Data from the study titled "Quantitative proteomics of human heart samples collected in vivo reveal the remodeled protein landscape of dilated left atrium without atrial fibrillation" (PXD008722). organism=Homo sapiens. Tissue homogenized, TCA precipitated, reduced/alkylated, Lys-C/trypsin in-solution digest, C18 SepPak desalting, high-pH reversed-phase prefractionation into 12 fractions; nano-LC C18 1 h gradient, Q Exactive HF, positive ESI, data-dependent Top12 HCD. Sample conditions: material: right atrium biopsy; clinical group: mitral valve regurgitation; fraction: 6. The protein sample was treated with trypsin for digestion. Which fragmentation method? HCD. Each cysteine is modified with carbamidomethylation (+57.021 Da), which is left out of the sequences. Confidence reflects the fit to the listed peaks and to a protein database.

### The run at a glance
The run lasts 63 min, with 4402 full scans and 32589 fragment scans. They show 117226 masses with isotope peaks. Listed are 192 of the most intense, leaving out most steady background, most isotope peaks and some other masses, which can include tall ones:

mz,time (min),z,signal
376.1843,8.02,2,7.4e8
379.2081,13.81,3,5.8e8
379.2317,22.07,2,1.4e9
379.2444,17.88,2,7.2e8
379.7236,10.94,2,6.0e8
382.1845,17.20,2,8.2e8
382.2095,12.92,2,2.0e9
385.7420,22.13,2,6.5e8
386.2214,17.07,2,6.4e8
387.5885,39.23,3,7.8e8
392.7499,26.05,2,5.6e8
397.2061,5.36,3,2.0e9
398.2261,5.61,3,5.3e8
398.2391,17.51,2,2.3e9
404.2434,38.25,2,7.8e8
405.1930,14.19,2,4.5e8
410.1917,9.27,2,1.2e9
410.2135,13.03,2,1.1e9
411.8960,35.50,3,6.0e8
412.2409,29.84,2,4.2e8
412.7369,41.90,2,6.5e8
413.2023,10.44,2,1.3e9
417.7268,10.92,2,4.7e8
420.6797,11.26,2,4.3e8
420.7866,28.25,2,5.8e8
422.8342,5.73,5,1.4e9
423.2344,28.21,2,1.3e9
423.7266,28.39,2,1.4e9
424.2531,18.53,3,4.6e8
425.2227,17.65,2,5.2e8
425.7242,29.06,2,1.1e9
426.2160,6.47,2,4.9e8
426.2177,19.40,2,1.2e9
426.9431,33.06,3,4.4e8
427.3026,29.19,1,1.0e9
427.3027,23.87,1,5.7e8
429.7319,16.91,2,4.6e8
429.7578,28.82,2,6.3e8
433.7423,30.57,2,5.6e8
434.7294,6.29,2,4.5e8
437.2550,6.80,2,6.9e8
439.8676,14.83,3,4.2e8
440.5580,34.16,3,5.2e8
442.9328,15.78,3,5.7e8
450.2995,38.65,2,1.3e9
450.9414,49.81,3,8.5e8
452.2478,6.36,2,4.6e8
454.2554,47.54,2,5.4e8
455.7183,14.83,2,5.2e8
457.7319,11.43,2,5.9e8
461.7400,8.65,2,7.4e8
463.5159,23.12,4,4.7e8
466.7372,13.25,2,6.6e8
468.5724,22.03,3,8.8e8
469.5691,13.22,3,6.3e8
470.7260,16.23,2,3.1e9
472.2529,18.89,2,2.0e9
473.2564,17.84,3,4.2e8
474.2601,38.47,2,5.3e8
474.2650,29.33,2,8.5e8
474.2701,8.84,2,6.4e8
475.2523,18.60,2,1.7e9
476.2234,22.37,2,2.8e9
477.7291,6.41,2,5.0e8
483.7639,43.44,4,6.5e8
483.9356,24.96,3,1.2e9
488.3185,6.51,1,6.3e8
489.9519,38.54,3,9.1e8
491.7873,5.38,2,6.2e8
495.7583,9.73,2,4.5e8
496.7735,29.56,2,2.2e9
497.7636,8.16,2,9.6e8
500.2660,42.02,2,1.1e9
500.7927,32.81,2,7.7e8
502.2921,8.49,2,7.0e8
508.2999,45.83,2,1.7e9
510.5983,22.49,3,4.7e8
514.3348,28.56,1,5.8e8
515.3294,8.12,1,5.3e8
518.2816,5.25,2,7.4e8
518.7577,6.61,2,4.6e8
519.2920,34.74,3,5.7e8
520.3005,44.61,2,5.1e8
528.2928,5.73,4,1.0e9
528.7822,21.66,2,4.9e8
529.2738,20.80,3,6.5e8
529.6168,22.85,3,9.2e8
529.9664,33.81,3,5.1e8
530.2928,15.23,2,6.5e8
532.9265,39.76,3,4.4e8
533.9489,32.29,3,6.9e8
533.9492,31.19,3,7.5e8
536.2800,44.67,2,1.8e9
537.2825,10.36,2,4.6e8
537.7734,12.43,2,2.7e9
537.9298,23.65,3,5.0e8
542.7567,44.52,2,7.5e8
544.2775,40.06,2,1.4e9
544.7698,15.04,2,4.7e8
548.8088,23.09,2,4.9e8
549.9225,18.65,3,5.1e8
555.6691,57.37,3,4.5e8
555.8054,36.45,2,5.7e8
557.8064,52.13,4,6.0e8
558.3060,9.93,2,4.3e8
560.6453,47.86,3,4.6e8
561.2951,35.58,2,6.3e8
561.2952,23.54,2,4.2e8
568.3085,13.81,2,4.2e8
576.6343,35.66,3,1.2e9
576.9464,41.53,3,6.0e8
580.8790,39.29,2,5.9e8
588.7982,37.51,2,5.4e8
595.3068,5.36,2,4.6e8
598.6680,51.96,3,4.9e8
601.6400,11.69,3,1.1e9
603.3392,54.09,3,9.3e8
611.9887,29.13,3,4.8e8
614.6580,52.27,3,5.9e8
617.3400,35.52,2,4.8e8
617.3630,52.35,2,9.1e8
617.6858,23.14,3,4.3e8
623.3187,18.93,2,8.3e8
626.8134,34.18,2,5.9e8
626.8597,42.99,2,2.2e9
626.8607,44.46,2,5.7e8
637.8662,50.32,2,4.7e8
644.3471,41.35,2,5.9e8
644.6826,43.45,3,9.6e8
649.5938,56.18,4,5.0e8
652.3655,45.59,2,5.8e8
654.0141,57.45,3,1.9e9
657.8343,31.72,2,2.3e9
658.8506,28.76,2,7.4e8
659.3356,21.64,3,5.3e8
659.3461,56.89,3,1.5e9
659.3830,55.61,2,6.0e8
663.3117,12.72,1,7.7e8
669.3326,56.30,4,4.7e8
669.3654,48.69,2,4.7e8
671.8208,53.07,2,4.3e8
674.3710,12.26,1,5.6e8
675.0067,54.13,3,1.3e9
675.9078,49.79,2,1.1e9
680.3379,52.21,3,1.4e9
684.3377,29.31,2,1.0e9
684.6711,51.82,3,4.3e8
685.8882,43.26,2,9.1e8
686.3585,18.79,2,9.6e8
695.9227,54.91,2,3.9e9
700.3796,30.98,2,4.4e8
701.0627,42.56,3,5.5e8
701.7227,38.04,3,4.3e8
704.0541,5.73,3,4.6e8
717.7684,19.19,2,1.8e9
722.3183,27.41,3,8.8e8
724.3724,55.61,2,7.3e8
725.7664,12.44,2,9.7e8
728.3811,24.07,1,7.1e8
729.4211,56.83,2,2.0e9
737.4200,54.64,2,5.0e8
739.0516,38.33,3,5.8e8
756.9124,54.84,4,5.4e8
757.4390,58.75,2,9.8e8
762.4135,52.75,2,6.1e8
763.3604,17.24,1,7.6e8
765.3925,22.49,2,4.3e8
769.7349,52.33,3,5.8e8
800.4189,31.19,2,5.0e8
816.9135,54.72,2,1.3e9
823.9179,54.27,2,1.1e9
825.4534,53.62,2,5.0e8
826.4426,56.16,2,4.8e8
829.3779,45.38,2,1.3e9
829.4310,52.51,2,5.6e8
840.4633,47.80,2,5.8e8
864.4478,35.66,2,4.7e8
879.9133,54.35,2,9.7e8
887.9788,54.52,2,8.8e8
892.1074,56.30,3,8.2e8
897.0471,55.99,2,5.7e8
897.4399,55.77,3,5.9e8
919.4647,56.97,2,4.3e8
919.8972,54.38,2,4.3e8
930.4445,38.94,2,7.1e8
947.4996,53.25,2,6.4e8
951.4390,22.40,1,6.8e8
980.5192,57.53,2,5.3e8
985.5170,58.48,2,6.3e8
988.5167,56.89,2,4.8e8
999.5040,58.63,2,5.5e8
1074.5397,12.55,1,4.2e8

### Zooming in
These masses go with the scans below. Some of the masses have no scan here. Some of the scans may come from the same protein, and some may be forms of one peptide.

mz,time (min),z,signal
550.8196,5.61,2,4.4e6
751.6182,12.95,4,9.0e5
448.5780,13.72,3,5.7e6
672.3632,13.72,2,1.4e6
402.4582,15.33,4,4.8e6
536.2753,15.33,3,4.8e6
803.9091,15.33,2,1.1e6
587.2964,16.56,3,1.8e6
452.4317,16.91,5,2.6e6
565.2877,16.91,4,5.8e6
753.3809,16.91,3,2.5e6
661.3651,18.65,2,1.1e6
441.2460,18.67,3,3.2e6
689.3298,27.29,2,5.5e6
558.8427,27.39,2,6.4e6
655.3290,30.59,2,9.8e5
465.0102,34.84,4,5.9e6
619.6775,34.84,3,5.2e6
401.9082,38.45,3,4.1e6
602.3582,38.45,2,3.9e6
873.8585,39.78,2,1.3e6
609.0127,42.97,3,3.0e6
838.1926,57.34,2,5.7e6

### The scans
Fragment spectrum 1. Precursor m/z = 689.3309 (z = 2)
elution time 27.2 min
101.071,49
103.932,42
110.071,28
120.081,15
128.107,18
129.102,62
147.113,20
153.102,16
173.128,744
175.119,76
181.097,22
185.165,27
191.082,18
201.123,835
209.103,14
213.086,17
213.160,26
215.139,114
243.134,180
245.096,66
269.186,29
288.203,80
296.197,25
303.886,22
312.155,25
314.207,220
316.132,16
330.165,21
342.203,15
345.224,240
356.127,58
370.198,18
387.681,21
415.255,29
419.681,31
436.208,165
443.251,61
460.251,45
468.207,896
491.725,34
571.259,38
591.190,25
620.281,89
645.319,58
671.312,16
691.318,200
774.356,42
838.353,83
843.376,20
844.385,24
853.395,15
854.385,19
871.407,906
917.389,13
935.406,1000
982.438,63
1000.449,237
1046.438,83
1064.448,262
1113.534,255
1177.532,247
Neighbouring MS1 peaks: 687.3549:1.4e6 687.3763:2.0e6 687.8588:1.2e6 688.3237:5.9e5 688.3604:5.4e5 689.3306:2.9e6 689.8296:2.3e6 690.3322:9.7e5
Likeliest peptide: TVIEPM[Oxidation]ACDGLR
P(correct): 99%
Protein: Plasma membrane calcium-transporting ATPase 4 (ATP2B4, P23634)
What each peak is: 175.119 [y1], 288.203 [y2], 345.224 [y3], 460.251 [y4], 620.281 [y5], 691.318 [y6], 838.353 [y7], 419.681 [y7++], 935.406 [y8], 468.207 [y8++], 1064.448 [y9], 1177.532 [y10], 201.123 [b2], 314.207 [b3], 443.251 [b4], 774.356 [y7-CH4SO], 387.681 [y7-CH4SO++], 871.407 [y8-CH4SO], 917.389 [y8-H2O], 436.208 [y8-CH4SO++], 1000.449 [y9-CH4SO], 1046.438 [y9-H2O], 1113.534 [y10-CH4SO], 296.197 [b3-H2O], 173.128 [a2], 415.255 [a4], 185.165 [internal VI-CO], 213.160 [internal VI], 215.139 [internal IE-CO], 243.134 [internal IE], 245.096 [internal PM[Oxidation]], 316.132 [internal PM[Oxidation]A], 342.203 [internal VIE], 591.190 [internal PM[Oxidation]ACD]

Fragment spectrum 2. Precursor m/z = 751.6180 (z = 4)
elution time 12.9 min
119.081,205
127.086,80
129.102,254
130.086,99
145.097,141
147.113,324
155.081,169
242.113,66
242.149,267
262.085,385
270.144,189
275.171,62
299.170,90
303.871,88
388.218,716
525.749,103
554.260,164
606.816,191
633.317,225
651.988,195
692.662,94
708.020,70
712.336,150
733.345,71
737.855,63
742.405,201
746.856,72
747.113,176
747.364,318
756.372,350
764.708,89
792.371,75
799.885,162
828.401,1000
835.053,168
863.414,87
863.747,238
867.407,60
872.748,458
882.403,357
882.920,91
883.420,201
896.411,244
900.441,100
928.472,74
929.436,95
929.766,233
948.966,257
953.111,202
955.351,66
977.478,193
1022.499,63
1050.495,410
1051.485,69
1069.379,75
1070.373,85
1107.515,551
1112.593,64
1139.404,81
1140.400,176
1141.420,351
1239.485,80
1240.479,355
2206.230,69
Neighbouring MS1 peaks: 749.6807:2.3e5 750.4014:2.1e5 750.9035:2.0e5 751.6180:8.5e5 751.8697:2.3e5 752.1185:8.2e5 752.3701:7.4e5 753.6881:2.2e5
Likeliest peptide: GPAGERGSP[Oxidation]GPAGP[Oxidation]KGSP[Oxidation]GEAGRP[Oxidation]GEAGLP[Oxidation]GAK
P(correct): 70%
Lower-ranked matches: anything else (confidence 30%)
Protein: Collagen alpha-1(I) chain (COL1A1, P02452), if the peptide is right
What each peak is: 147.113 [y1], 275.171 [y3], 388.218 [y4], 928.472 [y10], 606.816 [y13++], 756.372 [y16++], 799.885 [y17++], 828.401 [y18++], 948.966 [y20++], 977.478 [y21++], 651.988 [y21+++], 708.020 [y23+++], 764.708 [y25+++], 155.081 [b2], 712.336 [b8], 882.403 [b10], 1050.495 [b12], 525.749 [b12++], 1107.515 [b13], 554.260 [b13++], 746.856 [b17++], 896.411 [b20++], 692.662 [b23+++], 792.371 [b26+++], 835.053 [b28+++], 872.748 [b29+++], 929.436 [b31+++], 953.111 [b32+++], 129.102 [y1-H2O], 130.086 [y1-NH3], 737.855 [b17-H2O++], 127.086 [a2], 1022.499 [a12], 747.113 [p-H2O++++], 747.364 [p-NH3++++], 242.113 [internal AGP[Oxidation]], 242.149 [internal P[Oxidation]K], 299.170 [internal GP[Oxidation]K], 929.766 [b31+++ isotope]

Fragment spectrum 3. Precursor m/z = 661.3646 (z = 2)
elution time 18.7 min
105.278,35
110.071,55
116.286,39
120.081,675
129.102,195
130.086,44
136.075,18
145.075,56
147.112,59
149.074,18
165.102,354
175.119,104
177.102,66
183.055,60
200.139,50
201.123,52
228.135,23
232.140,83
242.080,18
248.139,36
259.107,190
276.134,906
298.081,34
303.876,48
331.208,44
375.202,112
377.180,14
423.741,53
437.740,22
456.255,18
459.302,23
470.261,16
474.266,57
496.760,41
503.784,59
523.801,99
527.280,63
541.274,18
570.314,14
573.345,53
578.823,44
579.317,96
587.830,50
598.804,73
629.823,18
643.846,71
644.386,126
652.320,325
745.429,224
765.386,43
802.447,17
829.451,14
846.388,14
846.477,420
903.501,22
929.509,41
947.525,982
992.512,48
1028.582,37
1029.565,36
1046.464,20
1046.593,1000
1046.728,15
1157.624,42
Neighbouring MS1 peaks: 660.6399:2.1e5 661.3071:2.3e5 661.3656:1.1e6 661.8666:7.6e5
Likeliest peptide: FQVTTTANKVGR
P(correct): 99%
Protein: Serine/threonine-protein kinase WNK1 (WNK1, Q9H4A3)
What each peak is: 175.119 [y1], 232.140 [y2], 331.208 [y3], 459.302 [y4], 573.345 [y5], 644.386 [y6], 745.429 [y7], 846.477 [y8], 423.741 [y8++], 947.525 [y9], 474.266 [y9++], 1046.593 [y10], 523.801 [y10++], 587.830 [y11++], 276.134 [b2], 375.202 [b3], 829.451 [y8-NH3], 929.509 [y9-H2O], 1028.582 [y10-H2O], 1029.565 [y10-NH3], 1157.624 [y11-NH3], 578.823 [y11-H2O++], 579.317 [y11-NH3++], 259.107 [b2-NH3], 248.139 [a2], 200.139 [internal QV-CO], 201.123 [internal VT], 228.135 [internal QV], 120.081 [F immonium]

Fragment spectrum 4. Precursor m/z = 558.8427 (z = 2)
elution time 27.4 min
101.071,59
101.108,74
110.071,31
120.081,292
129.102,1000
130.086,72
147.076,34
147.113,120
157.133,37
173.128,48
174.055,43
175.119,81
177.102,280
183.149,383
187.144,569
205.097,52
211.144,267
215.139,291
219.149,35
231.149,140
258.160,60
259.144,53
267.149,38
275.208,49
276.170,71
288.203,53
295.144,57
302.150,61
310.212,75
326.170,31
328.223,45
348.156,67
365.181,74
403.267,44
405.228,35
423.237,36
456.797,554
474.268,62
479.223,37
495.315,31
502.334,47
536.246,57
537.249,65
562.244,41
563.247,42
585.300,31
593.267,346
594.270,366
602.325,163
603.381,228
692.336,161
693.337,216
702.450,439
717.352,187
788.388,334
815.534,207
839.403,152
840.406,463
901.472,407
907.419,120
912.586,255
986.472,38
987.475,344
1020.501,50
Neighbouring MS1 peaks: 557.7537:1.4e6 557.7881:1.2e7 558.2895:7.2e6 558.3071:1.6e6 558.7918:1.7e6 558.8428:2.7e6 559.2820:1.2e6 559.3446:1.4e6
Likeliest peptide: GFPLVTVQKK
P(correct): 99%
Protein: Leucyl-cystinyl aminopeptidase (LNPEP, Q9UIQ6)
What each peak is: 147.113 [y1], 275.208 [y2], 403.267 [y3], 502.334 [y4], 603.381 [y5], 702.450 [y6], 815.534 [y7], 912.586 [y8], 456.797 [y8++], 205.097 [b2], 302.150 [b3], 129.102 [y1-H2O], 130.086 [y1-NH3], 177.102 [a2], 310.212 [internal PLV], 101.071 [Q immonium], 101.108 [K immonium], 120.081 [F immonium]

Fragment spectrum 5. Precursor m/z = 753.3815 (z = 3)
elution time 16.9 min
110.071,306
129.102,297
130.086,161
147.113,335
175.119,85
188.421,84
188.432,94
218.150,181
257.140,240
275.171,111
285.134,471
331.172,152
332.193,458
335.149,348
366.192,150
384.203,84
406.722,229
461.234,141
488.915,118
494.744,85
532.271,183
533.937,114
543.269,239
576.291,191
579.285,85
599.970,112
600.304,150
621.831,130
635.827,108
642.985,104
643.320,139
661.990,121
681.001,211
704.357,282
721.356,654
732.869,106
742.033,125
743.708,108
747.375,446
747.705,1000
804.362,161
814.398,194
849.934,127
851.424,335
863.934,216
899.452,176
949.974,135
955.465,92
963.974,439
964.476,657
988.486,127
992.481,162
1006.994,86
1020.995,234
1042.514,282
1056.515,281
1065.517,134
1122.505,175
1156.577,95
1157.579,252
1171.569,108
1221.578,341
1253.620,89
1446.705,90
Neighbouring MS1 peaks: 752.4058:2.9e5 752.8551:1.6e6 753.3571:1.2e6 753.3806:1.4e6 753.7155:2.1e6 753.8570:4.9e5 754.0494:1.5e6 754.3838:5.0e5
Likeliest peptide: SSRPIRDSSGNLHGYVAEGGAK
P(correct): 99%
Protein: Aldehyde dehydrogenase family 16 member A1 (ALDH16A1, Q8IZ83)
What each peak is: 147.113 [y1], 218.150 [y2], 275.171 [y3], 332.193 [y4], 461.234 [y5], 532.271 [y6], 851.424 [y9], 988.486 [y10], 494.744 [y10++], 1446.705 [y15], 964.476 [y19++], 643.320 [y19+++], 331.172 [b3], 406.722 [b7++], 579.285 [b11++], 635.827 [b12++], 704.357 [b13++], 732.869 [b14++], 814.398 [b15++], 863.934 [b16++], 963.974 [b18++], 992.481 [b19++], 1020.995 [b20++], 1056.515 [b21++], 129.102 [y1-H2O], 130.086 [y1-NH3], 1253.620 [b12-NH3], 955.465 [b18-NH3++], 747.375 [p-H2O+++], 747.705 [p-NH3+++], 110.071 [H immonium]

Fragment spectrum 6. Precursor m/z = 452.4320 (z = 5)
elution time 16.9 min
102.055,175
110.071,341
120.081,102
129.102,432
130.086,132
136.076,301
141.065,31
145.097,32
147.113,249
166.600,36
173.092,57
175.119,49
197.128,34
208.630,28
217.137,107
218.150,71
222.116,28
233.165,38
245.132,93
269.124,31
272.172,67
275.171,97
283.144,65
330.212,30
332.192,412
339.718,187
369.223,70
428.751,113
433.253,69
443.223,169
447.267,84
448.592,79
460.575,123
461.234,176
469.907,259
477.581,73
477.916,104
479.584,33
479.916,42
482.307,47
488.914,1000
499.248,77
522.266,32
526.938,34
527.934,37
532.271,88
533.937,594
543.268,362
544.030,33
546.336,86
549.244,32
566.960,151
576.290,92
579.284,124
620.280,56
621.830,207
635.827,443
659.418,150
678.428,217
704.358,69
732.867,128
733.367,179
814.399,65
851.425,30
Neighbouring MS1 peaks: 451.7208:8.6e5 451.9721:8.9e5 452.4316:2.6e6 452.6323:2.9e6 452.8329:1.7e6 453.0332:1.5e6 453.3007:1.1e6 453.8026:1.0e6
Same neutral mass as scan 5, in a different charge state and at about the same time. The peaks in common include that scan's b15++, y1, y2, y3, y4, y5, y6 and y9.
Likeliest peptide: SSRPIRDSSGNLHGYVAEGGAK
P(correct): 99%
Protein: Aldehyde dehydrogenase family 16 member A1 (ALDH16A1, Q8IZ83)
What each peak is: 147.113 [y1], 218.150 [y2], 275.171 [y3], 332.192 [y4], 166.600 [y4++], 461.234 [y5], 532.271 [y6], 851.425 [y9], 522.266 [b10++], 579.284 [b11++], 635.827 [b12++], 704.358 [b13++], 469.907 [b13+++], 732.867 [b14++], 488.914 [b14+++], 814.399 [b15++], 543.268 [b15+++], 576.290 [b16+++], 129.102 [y1-H2O], 130.086 [y1-NH3], 443.223 [y5-H2O], 222.116 [y5-H2O++], 102.055 [E immonium], 110.071 [H immonium], 136.076 [Y immonium], 733.367 [b14++ isotope]

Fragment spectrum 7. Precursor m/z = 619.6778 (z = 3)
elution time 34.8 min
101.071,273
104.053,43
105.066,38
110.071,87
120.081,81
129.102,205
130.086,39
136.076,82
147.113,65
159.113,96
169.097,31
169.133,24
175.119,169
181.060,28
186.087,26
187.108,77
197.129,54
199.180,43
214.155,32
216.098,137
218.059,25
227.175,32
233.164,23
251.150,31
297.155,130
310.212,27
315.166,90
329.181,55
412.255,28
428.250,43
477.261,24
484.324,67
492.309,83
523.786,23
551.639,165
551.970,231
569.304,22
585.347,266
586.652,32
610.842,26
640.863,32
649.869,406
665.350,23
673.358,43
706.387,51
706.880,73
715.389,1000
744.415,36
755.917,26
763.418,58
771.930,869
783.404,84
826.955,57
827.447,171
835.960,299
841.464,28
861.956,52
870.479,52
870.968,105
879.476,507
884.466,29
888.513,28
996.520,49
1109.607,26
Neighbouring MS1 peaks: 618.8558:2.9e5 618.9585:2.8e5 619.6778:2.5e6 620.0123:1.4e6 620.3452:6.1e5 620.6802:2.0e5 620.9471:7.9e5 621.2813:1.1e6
Likeliest peptide: VSQLMEWTNKRPVIR
P(correct): 99%
Protein: Dolichyl-diphosphooligosaccharide--protein glycosyltransferase subunit MAGT1 (MAGT1, Q9H0U3)
What each peak is: 175.119 [y1], 484.324 [y4], 492.309 [y8++], 585.347 [y9++], 649.869 [y10++], 715.389 [y11++], 771.930 [y12++], 835.960 [y13++], 879.476 [y14++], 586.652 [y14+++], 187.108 [b2], 315.166 [b3], 428.250 [b4], 640.863 [y10-H2O++], 706.387 [y11-H2O++], 706.880 [y11-NH3++], 763.418 [y12-NH3++], 826.955 [y13-H2O++], 827.447 [y13-NH3++], 870.479 [y14-H2O++], 870.968 [y14-NH3++], 169.097 [b2-H2O], 297.155 [b3-H2O], 159.113 [a2], 169.133 [internal PV-CO], 197.129 [internal PV], 216.098 [internal SQ], 310.212 [internal PVI], 329.181 [internal SQL], 101.071 [Q immonium], 104.053 [M immonium]

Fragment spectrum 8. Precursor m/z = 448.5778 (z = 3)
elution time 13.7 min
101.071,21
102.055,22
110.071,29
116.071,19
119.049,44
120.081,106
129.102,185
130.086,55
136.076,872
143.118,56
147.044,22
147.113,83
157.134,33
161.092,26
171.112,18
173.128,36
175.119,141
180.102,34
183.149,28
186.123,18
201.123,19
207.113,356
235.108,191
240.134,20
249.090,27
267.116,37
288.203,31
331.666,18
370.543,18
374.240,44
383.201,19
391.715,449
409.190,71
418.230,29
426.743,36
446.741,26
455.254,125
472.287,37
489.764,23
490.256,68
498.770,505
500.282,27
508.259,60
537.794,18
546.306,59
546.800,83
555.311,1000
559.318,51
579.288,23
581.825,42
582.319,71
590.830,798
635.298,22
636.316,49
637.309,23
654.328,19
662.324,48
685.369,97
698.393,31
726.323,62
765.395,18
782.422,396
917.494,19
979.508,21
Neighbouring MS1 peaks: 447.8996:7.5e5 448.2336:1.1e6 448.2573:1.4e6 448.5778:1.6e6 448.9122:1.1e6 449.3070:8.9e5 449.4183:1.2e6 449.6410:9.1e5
Likeliest peptide: YALSGHRSPVTR
P(correct): 99%
Protein: Platelet-activating factor acetylhydrolase IB subunit beta (PAFAH1B1, P43034)
What each peak is: 175.119 [y1], 472.287 [y4], 559.318 [y5], 426.743 [y7++], 455.254 [y8++], 498.770 [y9++], 555.311 [y10++], 370.543 [y10+++], 590.830 [y11++], 235.108 [b2], 698.393 [y6-NH3], 418.230 [y7-NH3++], 446.741 [y8-NH3++], 979.508 [y9-NH3], 489.764 [y9-H2O++], 490.256 [y9-NH3++], 546.306 [y10-H2O++], 546.800 [y10-NH3++], 581.825 [y11-H2O++], 582.319 [y11-NH3++], 207.113 [a2], 173.128 [internal LS-CO], 201.123 [internal LS], 110.071 [H immonium], 136.076 [Y immonium]

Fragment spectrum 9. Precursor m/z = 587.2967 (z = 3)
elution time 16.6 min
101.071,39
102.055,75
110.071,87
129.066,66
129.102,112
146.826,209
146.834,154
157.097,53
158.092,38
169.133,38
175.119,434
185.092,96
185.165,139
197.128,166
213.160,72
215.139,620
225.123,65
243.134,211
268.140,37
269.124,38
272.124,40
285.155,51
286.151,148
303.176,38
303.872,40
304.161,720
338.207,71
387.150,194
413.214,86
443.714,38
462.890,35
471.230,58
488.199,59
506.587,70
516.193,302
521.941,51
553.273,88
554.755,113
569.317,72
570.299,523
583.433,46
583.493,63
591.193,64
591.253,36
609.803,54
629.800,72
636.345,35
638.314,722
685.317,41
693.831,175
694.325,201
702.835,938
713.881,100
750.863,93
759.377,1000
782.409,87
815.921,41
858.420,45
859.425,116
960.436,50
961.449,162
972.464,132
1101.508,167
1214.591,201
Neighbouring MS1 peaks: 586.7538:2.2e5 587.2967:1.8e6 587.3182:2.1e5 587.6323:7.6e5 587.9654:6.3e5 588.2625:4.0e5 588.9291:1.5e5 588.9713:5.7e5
Likeliest peptide: EIIEGCIRQNKDER
P(correct): 99%
Protein: Serine/threonine-protein kinase WNK1 (WNK1, Q9H4A3)
What each peak is: 175.119 [y1], 304.161 [y2], 609.803 [y9++], 638.314 [y10++], 702.835 [y11++], 759.377 [y12++], 506.587 [y12+++], 815.921 [y13++], 243.134 [b2], 158.092 [y1-NH3], 286.151 [y2-H2O], 629.800 [y10-NH3++], 693.831 [y11-H2O++], 694.325 [y11-NH3++], 750.863 [y12-NH3++], 225.123 [b2-H2O], 338.207 [b3-H2O], 102.055 [a1], 215.139 [a2], 101.071 [Q immonium]

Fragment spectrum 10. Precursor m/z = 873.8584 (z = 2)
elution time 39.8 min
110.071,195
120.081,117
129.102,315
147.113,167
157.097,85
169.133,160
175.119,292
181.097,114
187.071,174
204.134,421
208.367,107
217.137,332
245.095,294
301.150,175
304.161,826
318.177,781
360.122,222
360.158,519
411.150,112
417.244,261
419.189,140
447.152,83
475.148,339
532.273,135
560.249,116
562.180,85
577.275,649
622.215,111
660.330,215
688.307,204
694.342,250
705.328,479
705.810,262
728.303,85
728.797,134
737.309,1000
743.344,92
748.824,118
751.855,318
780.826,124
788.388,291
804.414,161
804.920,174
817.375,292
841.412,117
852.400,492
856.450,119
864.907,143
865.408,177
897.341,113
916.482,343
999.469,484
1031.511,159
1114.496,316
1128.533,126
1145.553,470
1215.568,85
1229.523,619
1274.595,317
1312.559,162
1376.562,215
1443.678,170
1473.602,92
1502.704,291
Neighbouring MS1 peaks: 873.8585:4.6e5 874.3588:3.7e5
Likeliest peptide: ADSPM[Oxidation]DDFFQCVNGK
P(correct): 99%
Protein: Complement factor I (CFI, P05156)
What each peak is: 147.113 [y1], 204.134 [y2], 318.177 [y3], 417.244 [y4], 577.275 [y5], 705.328 [y6], 852.400 [y7], 999.469 [y8], 1114.496 [y9], 1229.523 [y10], 1376.562 [y11], 1473.602 [y12], 737.309 [y12++], 780.826 [y13++], 187.071 [b2], 129.102 [y1-H2O], 301.150 [y3-NH3], 560.249 [y5-NH3], 688.307 [y6-NH3], 1312.559 [y11-CH4SO], 728.303 [y12-H2O++], 728.797 [y12-NH3++], 748.824 [y13-CH4SO++], 245.095 [internal PM[Oxidation]], 360.122 [internal PM[Oxidation]D], 447.152 [internal DSPM[Oxidation]], 475.148 [internal PM[Oxidation]DD], 622.215 [internal PM[Oxidation]DDF], 120.081 [F immonium]

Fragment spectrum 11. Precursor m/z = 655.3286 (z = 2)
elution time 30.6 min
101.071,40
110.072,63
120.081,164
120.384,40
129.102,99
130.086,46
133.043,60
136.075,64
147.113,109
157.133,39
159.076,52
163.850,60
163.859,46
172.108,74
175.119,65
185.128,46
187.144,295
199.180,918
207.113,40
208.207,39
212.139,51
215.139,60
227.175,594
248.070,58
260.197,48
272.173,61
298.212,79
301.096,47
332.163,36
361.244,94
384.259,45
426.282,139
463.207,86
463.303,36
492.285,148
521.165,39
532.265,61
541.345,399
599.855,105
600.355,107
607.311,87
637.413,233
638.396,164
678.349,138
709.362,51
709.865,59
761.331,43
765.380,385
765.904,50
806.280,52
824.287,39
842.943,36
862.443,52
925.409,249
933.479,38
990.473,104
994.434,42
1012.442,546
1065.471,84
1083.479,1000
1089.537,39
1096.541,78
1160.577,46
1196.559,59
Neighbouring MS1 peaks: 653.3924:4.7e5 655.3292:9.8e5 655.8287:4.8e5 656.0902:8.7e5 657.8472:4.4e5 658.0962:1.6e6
Likeliest peptide: LLASCSADMTIK
P(correct): 99%
Protein: Platelet-activating factor acetylhydrolase IB subunit beta (PAFAH1B1, P43034)
What each peak is: 147.113 [y1], 260.197 [y2], 361.244 [y3], 492.285 [y4], 607.311 [y5], 678.349 [y6], 765.380 [y7], 925.409 [y8], 463.207 [y8++], 1012.442 [y9], 1083.479 [y10], 1196.559 [y11], 227.175 [b2], 298.212 [b3], 129.102 [y1-H2O], 130.086 [y1-NH3], 994.434 [y9-H2O], 1065.471 [y10-H2O], 199.180 [a2], 157.133 [internal LA-CO], 159.076 [internal AS], 185.128 [internal LA], 187.144 [internal TI-CO], 215.139 [internal TI], 248.070 [internal SC], 133.043 [C(cam) immonium]

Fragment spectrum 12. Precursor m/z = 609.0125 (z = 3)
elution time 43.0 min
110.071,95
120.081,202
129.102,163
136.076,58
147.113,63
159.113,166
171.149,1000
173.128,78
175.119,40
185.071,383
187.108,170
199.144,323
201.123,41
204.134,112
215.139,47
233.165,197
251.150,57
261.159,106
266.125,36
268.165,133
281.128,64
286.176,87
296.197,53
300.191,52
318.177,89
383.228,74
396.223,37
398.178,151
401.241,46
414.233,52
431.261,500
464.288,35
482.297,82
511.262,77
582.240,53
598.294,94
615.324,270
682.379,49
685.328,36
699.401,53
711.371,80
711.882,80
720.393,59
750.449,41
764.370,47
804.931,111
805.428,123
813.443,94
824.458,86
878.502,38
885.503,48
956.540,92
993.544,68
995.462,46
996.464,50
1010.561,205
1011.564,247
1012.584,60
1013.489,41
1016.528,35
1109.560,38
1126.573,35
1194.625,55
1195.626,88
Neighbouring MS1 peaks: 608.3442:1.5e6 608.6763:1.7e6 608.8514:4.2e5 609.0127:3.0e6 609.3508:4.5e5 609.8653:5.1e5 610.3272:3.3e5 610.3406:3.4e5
Likeliest peptide: not identified

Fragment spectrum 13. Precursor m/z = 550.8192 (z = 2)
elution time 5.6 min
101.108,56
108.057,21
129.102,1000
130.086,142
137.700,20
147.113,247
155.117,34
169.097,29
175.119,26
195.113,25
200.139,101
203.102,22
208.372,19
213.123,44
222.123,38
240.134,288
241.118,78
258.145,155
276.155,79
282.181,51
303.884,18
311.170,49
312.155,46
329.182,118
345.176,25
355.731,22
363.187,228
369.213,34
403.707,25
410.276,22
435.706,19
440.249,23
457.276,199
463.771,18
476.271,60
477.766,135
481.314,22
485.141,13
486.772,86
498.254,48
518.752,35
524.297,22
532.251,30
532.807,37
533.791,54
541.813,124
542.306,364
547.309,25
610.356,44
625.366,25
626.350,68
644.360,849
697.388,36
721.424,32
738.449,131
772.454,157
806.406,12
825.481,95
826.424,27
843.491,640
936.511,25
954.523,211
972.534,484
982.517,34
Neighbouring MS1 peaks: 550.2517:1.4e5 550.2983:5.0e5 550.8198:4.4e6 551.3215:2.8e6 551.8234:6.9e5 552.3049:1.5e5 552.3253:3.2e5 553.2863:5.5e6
Likeliest peptide: KEAKPAISEK
P(correct): 99%
Protein: Triadin (TRDN, Q13061)
What each peak is: 147.113 [y1], 276.155 [y2], 363.187 [y3], 476.271 [y4], 547.309 [y5], 644.360 [y6], 772.454 [y7], 843.491 [y8], 972.534 [y9], 486.772 [y9++], 258.145 [b2], 329.182 [b3], 457.276 [b4], 625.366 [b6], 738.449 [b7], 825.481 [b8], 954.523 [b9], 477.766 [b9++], 129.102 [y1-H2O], 130.086 [y1-NH3], 345.176 [y3-H2O], 626.350 [y6-H2O], 240.134 [b2-H2O], 241.118 [b2-NH3], 311.170 [b3-H2O], 312.155 [b3-NH3], 440.249 [b4-NH3], 721.424 [b7-NH3], 936.511 [b9-H2O], 101.108 [a1], 541.813 [p-H2O++], 542.306 [p-NH3++], 169.097 [internal PA], 200.139 [internal AK], 282.181 [internal PAI], 369.213 [internal PAIS], 410.276 [internal KPAI], 498.254 [internal PAISE]

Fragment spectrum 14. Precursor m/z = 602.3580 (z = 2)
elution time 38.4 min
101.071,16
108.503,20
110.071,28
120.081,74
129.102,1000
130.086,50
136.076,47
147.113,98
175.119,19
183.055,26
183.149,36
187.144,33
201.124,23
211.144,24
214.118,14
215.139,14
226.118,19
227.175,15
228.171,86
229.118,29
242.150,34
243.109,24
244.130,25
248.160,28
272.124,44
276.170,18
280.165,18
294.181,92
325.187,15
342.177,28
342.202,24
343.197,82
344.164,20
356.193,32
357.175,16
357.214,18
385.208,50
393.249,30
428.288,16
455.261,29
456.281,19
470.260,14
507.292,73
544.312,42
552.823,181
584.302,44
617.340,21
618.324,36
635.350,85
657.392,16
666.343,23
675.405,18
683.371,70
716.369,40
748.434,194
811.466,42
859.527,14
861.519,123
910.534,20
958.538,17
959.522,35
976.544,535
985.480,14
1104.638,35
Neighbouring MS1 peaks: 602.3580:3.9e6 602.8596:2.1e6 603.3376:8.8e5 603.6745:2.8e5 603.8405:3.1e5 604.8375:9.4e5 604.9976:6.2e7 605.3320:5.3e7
Likeliest peptide: VKDILQNVFK
P(correct): 99%
Protein: ATP-dependent DNA helicase Q1 (RECQL, P46063)
What each peak is: 147.113 [y1], 294.181 [y2], 393.249 [y3], 507.292 [y4], 635.350 [y5], 748.434 [y6], 861.519 [y7], 976.544 [y8], 1104.638 [y9], 552.823 [y9++], 228.171 [b2], 343.197 [b3], 456.281 [b4], 811.466 [b7], 910.534 [b8], 129.102 [y1-H2O], 130.086 [y1-NH3], 276.170 [y2-H2O], 618.324 [y5-NH3], 958.538 [y8-H2O], 959.522 [y8-NH3], 544.312 [y9-NH3++], 211.144 [b2-NH3], 325.187 [b3-H2O], 428.288 [a4], 201.124 [internal DI-CO], 214.118 [internal NV], 227.175 [internal IL], 229.118 [internal DI], 242.150 [internal LQ], 243.109 [internal QN], 244.130 [internal KD], 342.177 [internal QNV], 342.202 [internal DIL], 356.193 [internal LQN], 357.214 [internal KDI], 455.261 [internal LQNV], 470.260 [internal DILQ], 101.071 [Q immonium], 120.081 [F immonium]

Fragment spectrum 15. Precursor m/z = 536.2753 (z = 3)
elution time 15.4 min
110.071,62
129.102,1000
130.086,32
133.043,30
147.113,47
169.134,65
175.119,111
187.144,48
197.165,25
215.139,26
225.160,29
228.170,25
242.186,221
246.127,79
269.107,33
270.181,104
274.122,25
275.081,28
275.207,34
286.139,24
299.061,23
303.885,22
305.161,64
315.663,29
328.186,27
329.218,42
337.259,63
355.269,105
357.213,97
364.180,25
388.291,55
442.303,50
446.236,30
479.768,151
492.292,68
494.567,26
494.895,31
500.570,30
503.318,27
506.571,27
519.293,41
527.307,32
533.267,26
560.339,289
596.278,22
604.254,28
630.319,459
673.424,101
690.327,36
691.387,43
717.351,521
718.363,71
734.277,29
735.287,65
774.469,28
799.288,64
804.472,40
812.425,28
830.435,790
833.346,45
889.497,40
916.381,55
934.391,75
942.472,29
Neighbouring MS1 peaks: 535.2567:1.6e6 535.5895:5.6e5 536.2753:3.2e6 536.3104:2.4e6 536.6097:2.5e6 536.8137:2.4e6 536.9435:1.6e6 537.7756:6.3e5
Likeliest peptide: VKCNTDDTIGDLKK
P(correct): 90%
Protein: Ubiquitin-like protein 5 (UBL5, Q9BZL1)
What each peak is: 147.113 [y1], 275.207 [y2], 388.291 [y3], 503.318 [y4], 560.339 [y5], 673.424 [y6], 774.469 [y7], 889.497 [y8], 690.327 [y12++], 228.170 [b2], 833.346 [b7], 934.391 [b8], 129.102 [y1-H2O], 130.086 [y1-NH3], 916.381 [b8-H2O], 133.043 [C(cam) immonium]

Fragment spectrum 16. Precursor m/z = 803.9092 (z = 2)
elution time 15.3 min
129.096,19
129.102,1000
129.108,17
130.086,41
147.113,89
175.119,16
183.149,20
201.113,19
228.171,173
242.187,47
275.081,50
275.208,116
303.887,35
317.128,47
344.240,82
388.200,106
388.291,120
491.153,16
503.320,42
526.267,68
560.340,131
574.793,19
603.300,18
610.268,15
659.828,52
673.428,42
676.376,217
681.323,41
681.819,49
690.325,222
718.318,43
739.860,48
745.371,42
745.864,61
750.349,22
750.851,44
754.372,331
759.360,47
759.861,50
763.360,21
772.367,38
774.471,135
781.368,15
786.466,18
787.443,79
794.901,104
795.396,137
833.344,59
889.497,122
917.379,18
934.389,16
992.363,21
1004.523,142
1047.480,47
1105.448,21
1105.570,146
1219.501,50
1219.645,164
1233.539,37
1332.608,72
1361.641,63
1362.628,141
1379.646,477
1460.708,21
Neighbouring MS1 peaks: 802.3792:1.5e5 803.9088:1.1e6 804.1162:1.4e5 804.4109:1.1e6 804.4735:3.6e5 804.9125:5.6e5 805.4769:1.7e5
Same neutral mass as scan 15, in a different charge state and at about the same time. The peaks in common include scan 15's y2, y3, y4, y5, y6, y7, y8 and y12++.
Likeliest peptide: VKCNTDDTIGDLKK
P(correct): 99%
Protein: Ubiquitin-like protein 5 (UBL5, Q9BZL1)
What each peak is: 147.113 [y1], 275.208 [y2], 388.291 [y3], 503.320 [y4], 560.340 [y5], 673.428 [y6], 774.471 [y7], 889.497 [y8], 1004.523 [y9], 1105.570 [y10], 1379.646 [y12], 690.325 [y12++], 754.372 [y13++], 228.171 [b2], 388.200 [b3], 718.318 [b6], 833.344 [b7], 934.389 [b8], 1047.480 [b9], 610.268 [b11++], 1332.608 [b12], 1460.708 [b13], 129.102 [y1-H2O], 130.086 [y1-NH3], 1361.641 [y12-H2O], 1362.628 [y12-NH3], 681.323 [y12-H2O++], 681.819 [y12-NH3++], 745.371 [y13-H2O++], 745.864 [y13-NH3++], 794.901 [p-H2O++], 795.396 [p-NH3++], 242.187 [internal LK], 275.081 [internal CN], 491.153 [internal CNTD]

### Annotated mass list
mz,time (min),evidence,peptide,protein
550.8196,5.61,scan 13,KEAKPAISEK,TRDN
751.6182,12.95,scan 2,GPAGERGSP[Oxidation]GPAGP[Oxidation]KGSP[Oxidation]GEAGRP[Oxidation]GEAGLP[Oxidation]GAK (uncertain),"COL1A1, if the peptide is right"
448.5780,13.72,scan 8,YALSGHRSPVTR,PAFAH1B1
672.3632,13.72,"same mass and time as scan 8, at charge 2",YALSGHRSPVTR,PAFAH1B1
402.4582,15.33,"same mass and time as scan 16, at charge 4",VKCNTDDTIGDLKK,UBL5
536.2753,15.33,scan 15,VKCNTDDTIGDLKK,UBL5
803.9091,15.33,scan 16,VKCNTDDTIGDLKK,UBL5
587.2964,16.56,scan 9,EIIEGCIRQNKDER,WNK1
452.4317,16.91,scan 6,SSRPIRDSSGNLHGYVAEGGAK,ALDH16A1
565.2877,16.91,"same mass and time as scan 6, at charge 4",SSRPIRDSSGNLHGYVAEGGAK,ALDH16A1
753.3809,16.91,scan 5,SSRPIRDSSGNLHGYVAEGGAK,ALDH16A1
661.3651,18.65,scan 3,FQVTTTANKVGR,WNK1
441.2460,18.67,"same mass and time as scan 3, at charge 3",FQVTTTANKVGR,WNK1
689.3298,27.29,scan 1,TVIEPM[Oxidation]ACDGLR,ATP2B4
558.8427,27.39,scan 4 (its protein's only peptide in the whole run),GFPLVTVQKK,LNPEP (rests on one peptide)
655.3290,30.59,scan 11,LLASCSADMTIK,PAFAH1B1
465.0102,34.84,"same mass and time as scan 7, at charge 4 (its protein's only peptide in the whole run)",VSQLMEWTNKRPVIR,MAGT1 (rests on one peptide)
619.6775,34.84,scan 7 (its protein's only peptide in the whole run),VSQLMEWTNKRPVIR,MAGT1 (rests on one peptide)
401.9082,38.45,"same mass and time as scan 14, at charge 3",VKDILQNVFK,RECQL
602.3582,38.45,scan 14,VKDILQNVFK,RECQL
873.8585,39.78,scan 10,ADSPM[Oxidation]DDFFQCVNGK,CFI
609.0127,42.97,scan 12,unknown,-
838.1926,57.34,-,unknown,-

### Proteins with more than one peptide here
- Scans 3 and 9: 2 peptides of Serine/threonine-protein kinase WNK1 (WNK1, Q9H4A3). These scans cover residues 454-467 and 1946-1957 of its 2382 residues.
- Scans 8 and 11: 2 peptides of Platelet-activating factor acetylhydrolase IB subunit beta (PAFAH1B1, P43034). These scans cover residues 102-113 and 164-175 of its 410 residues.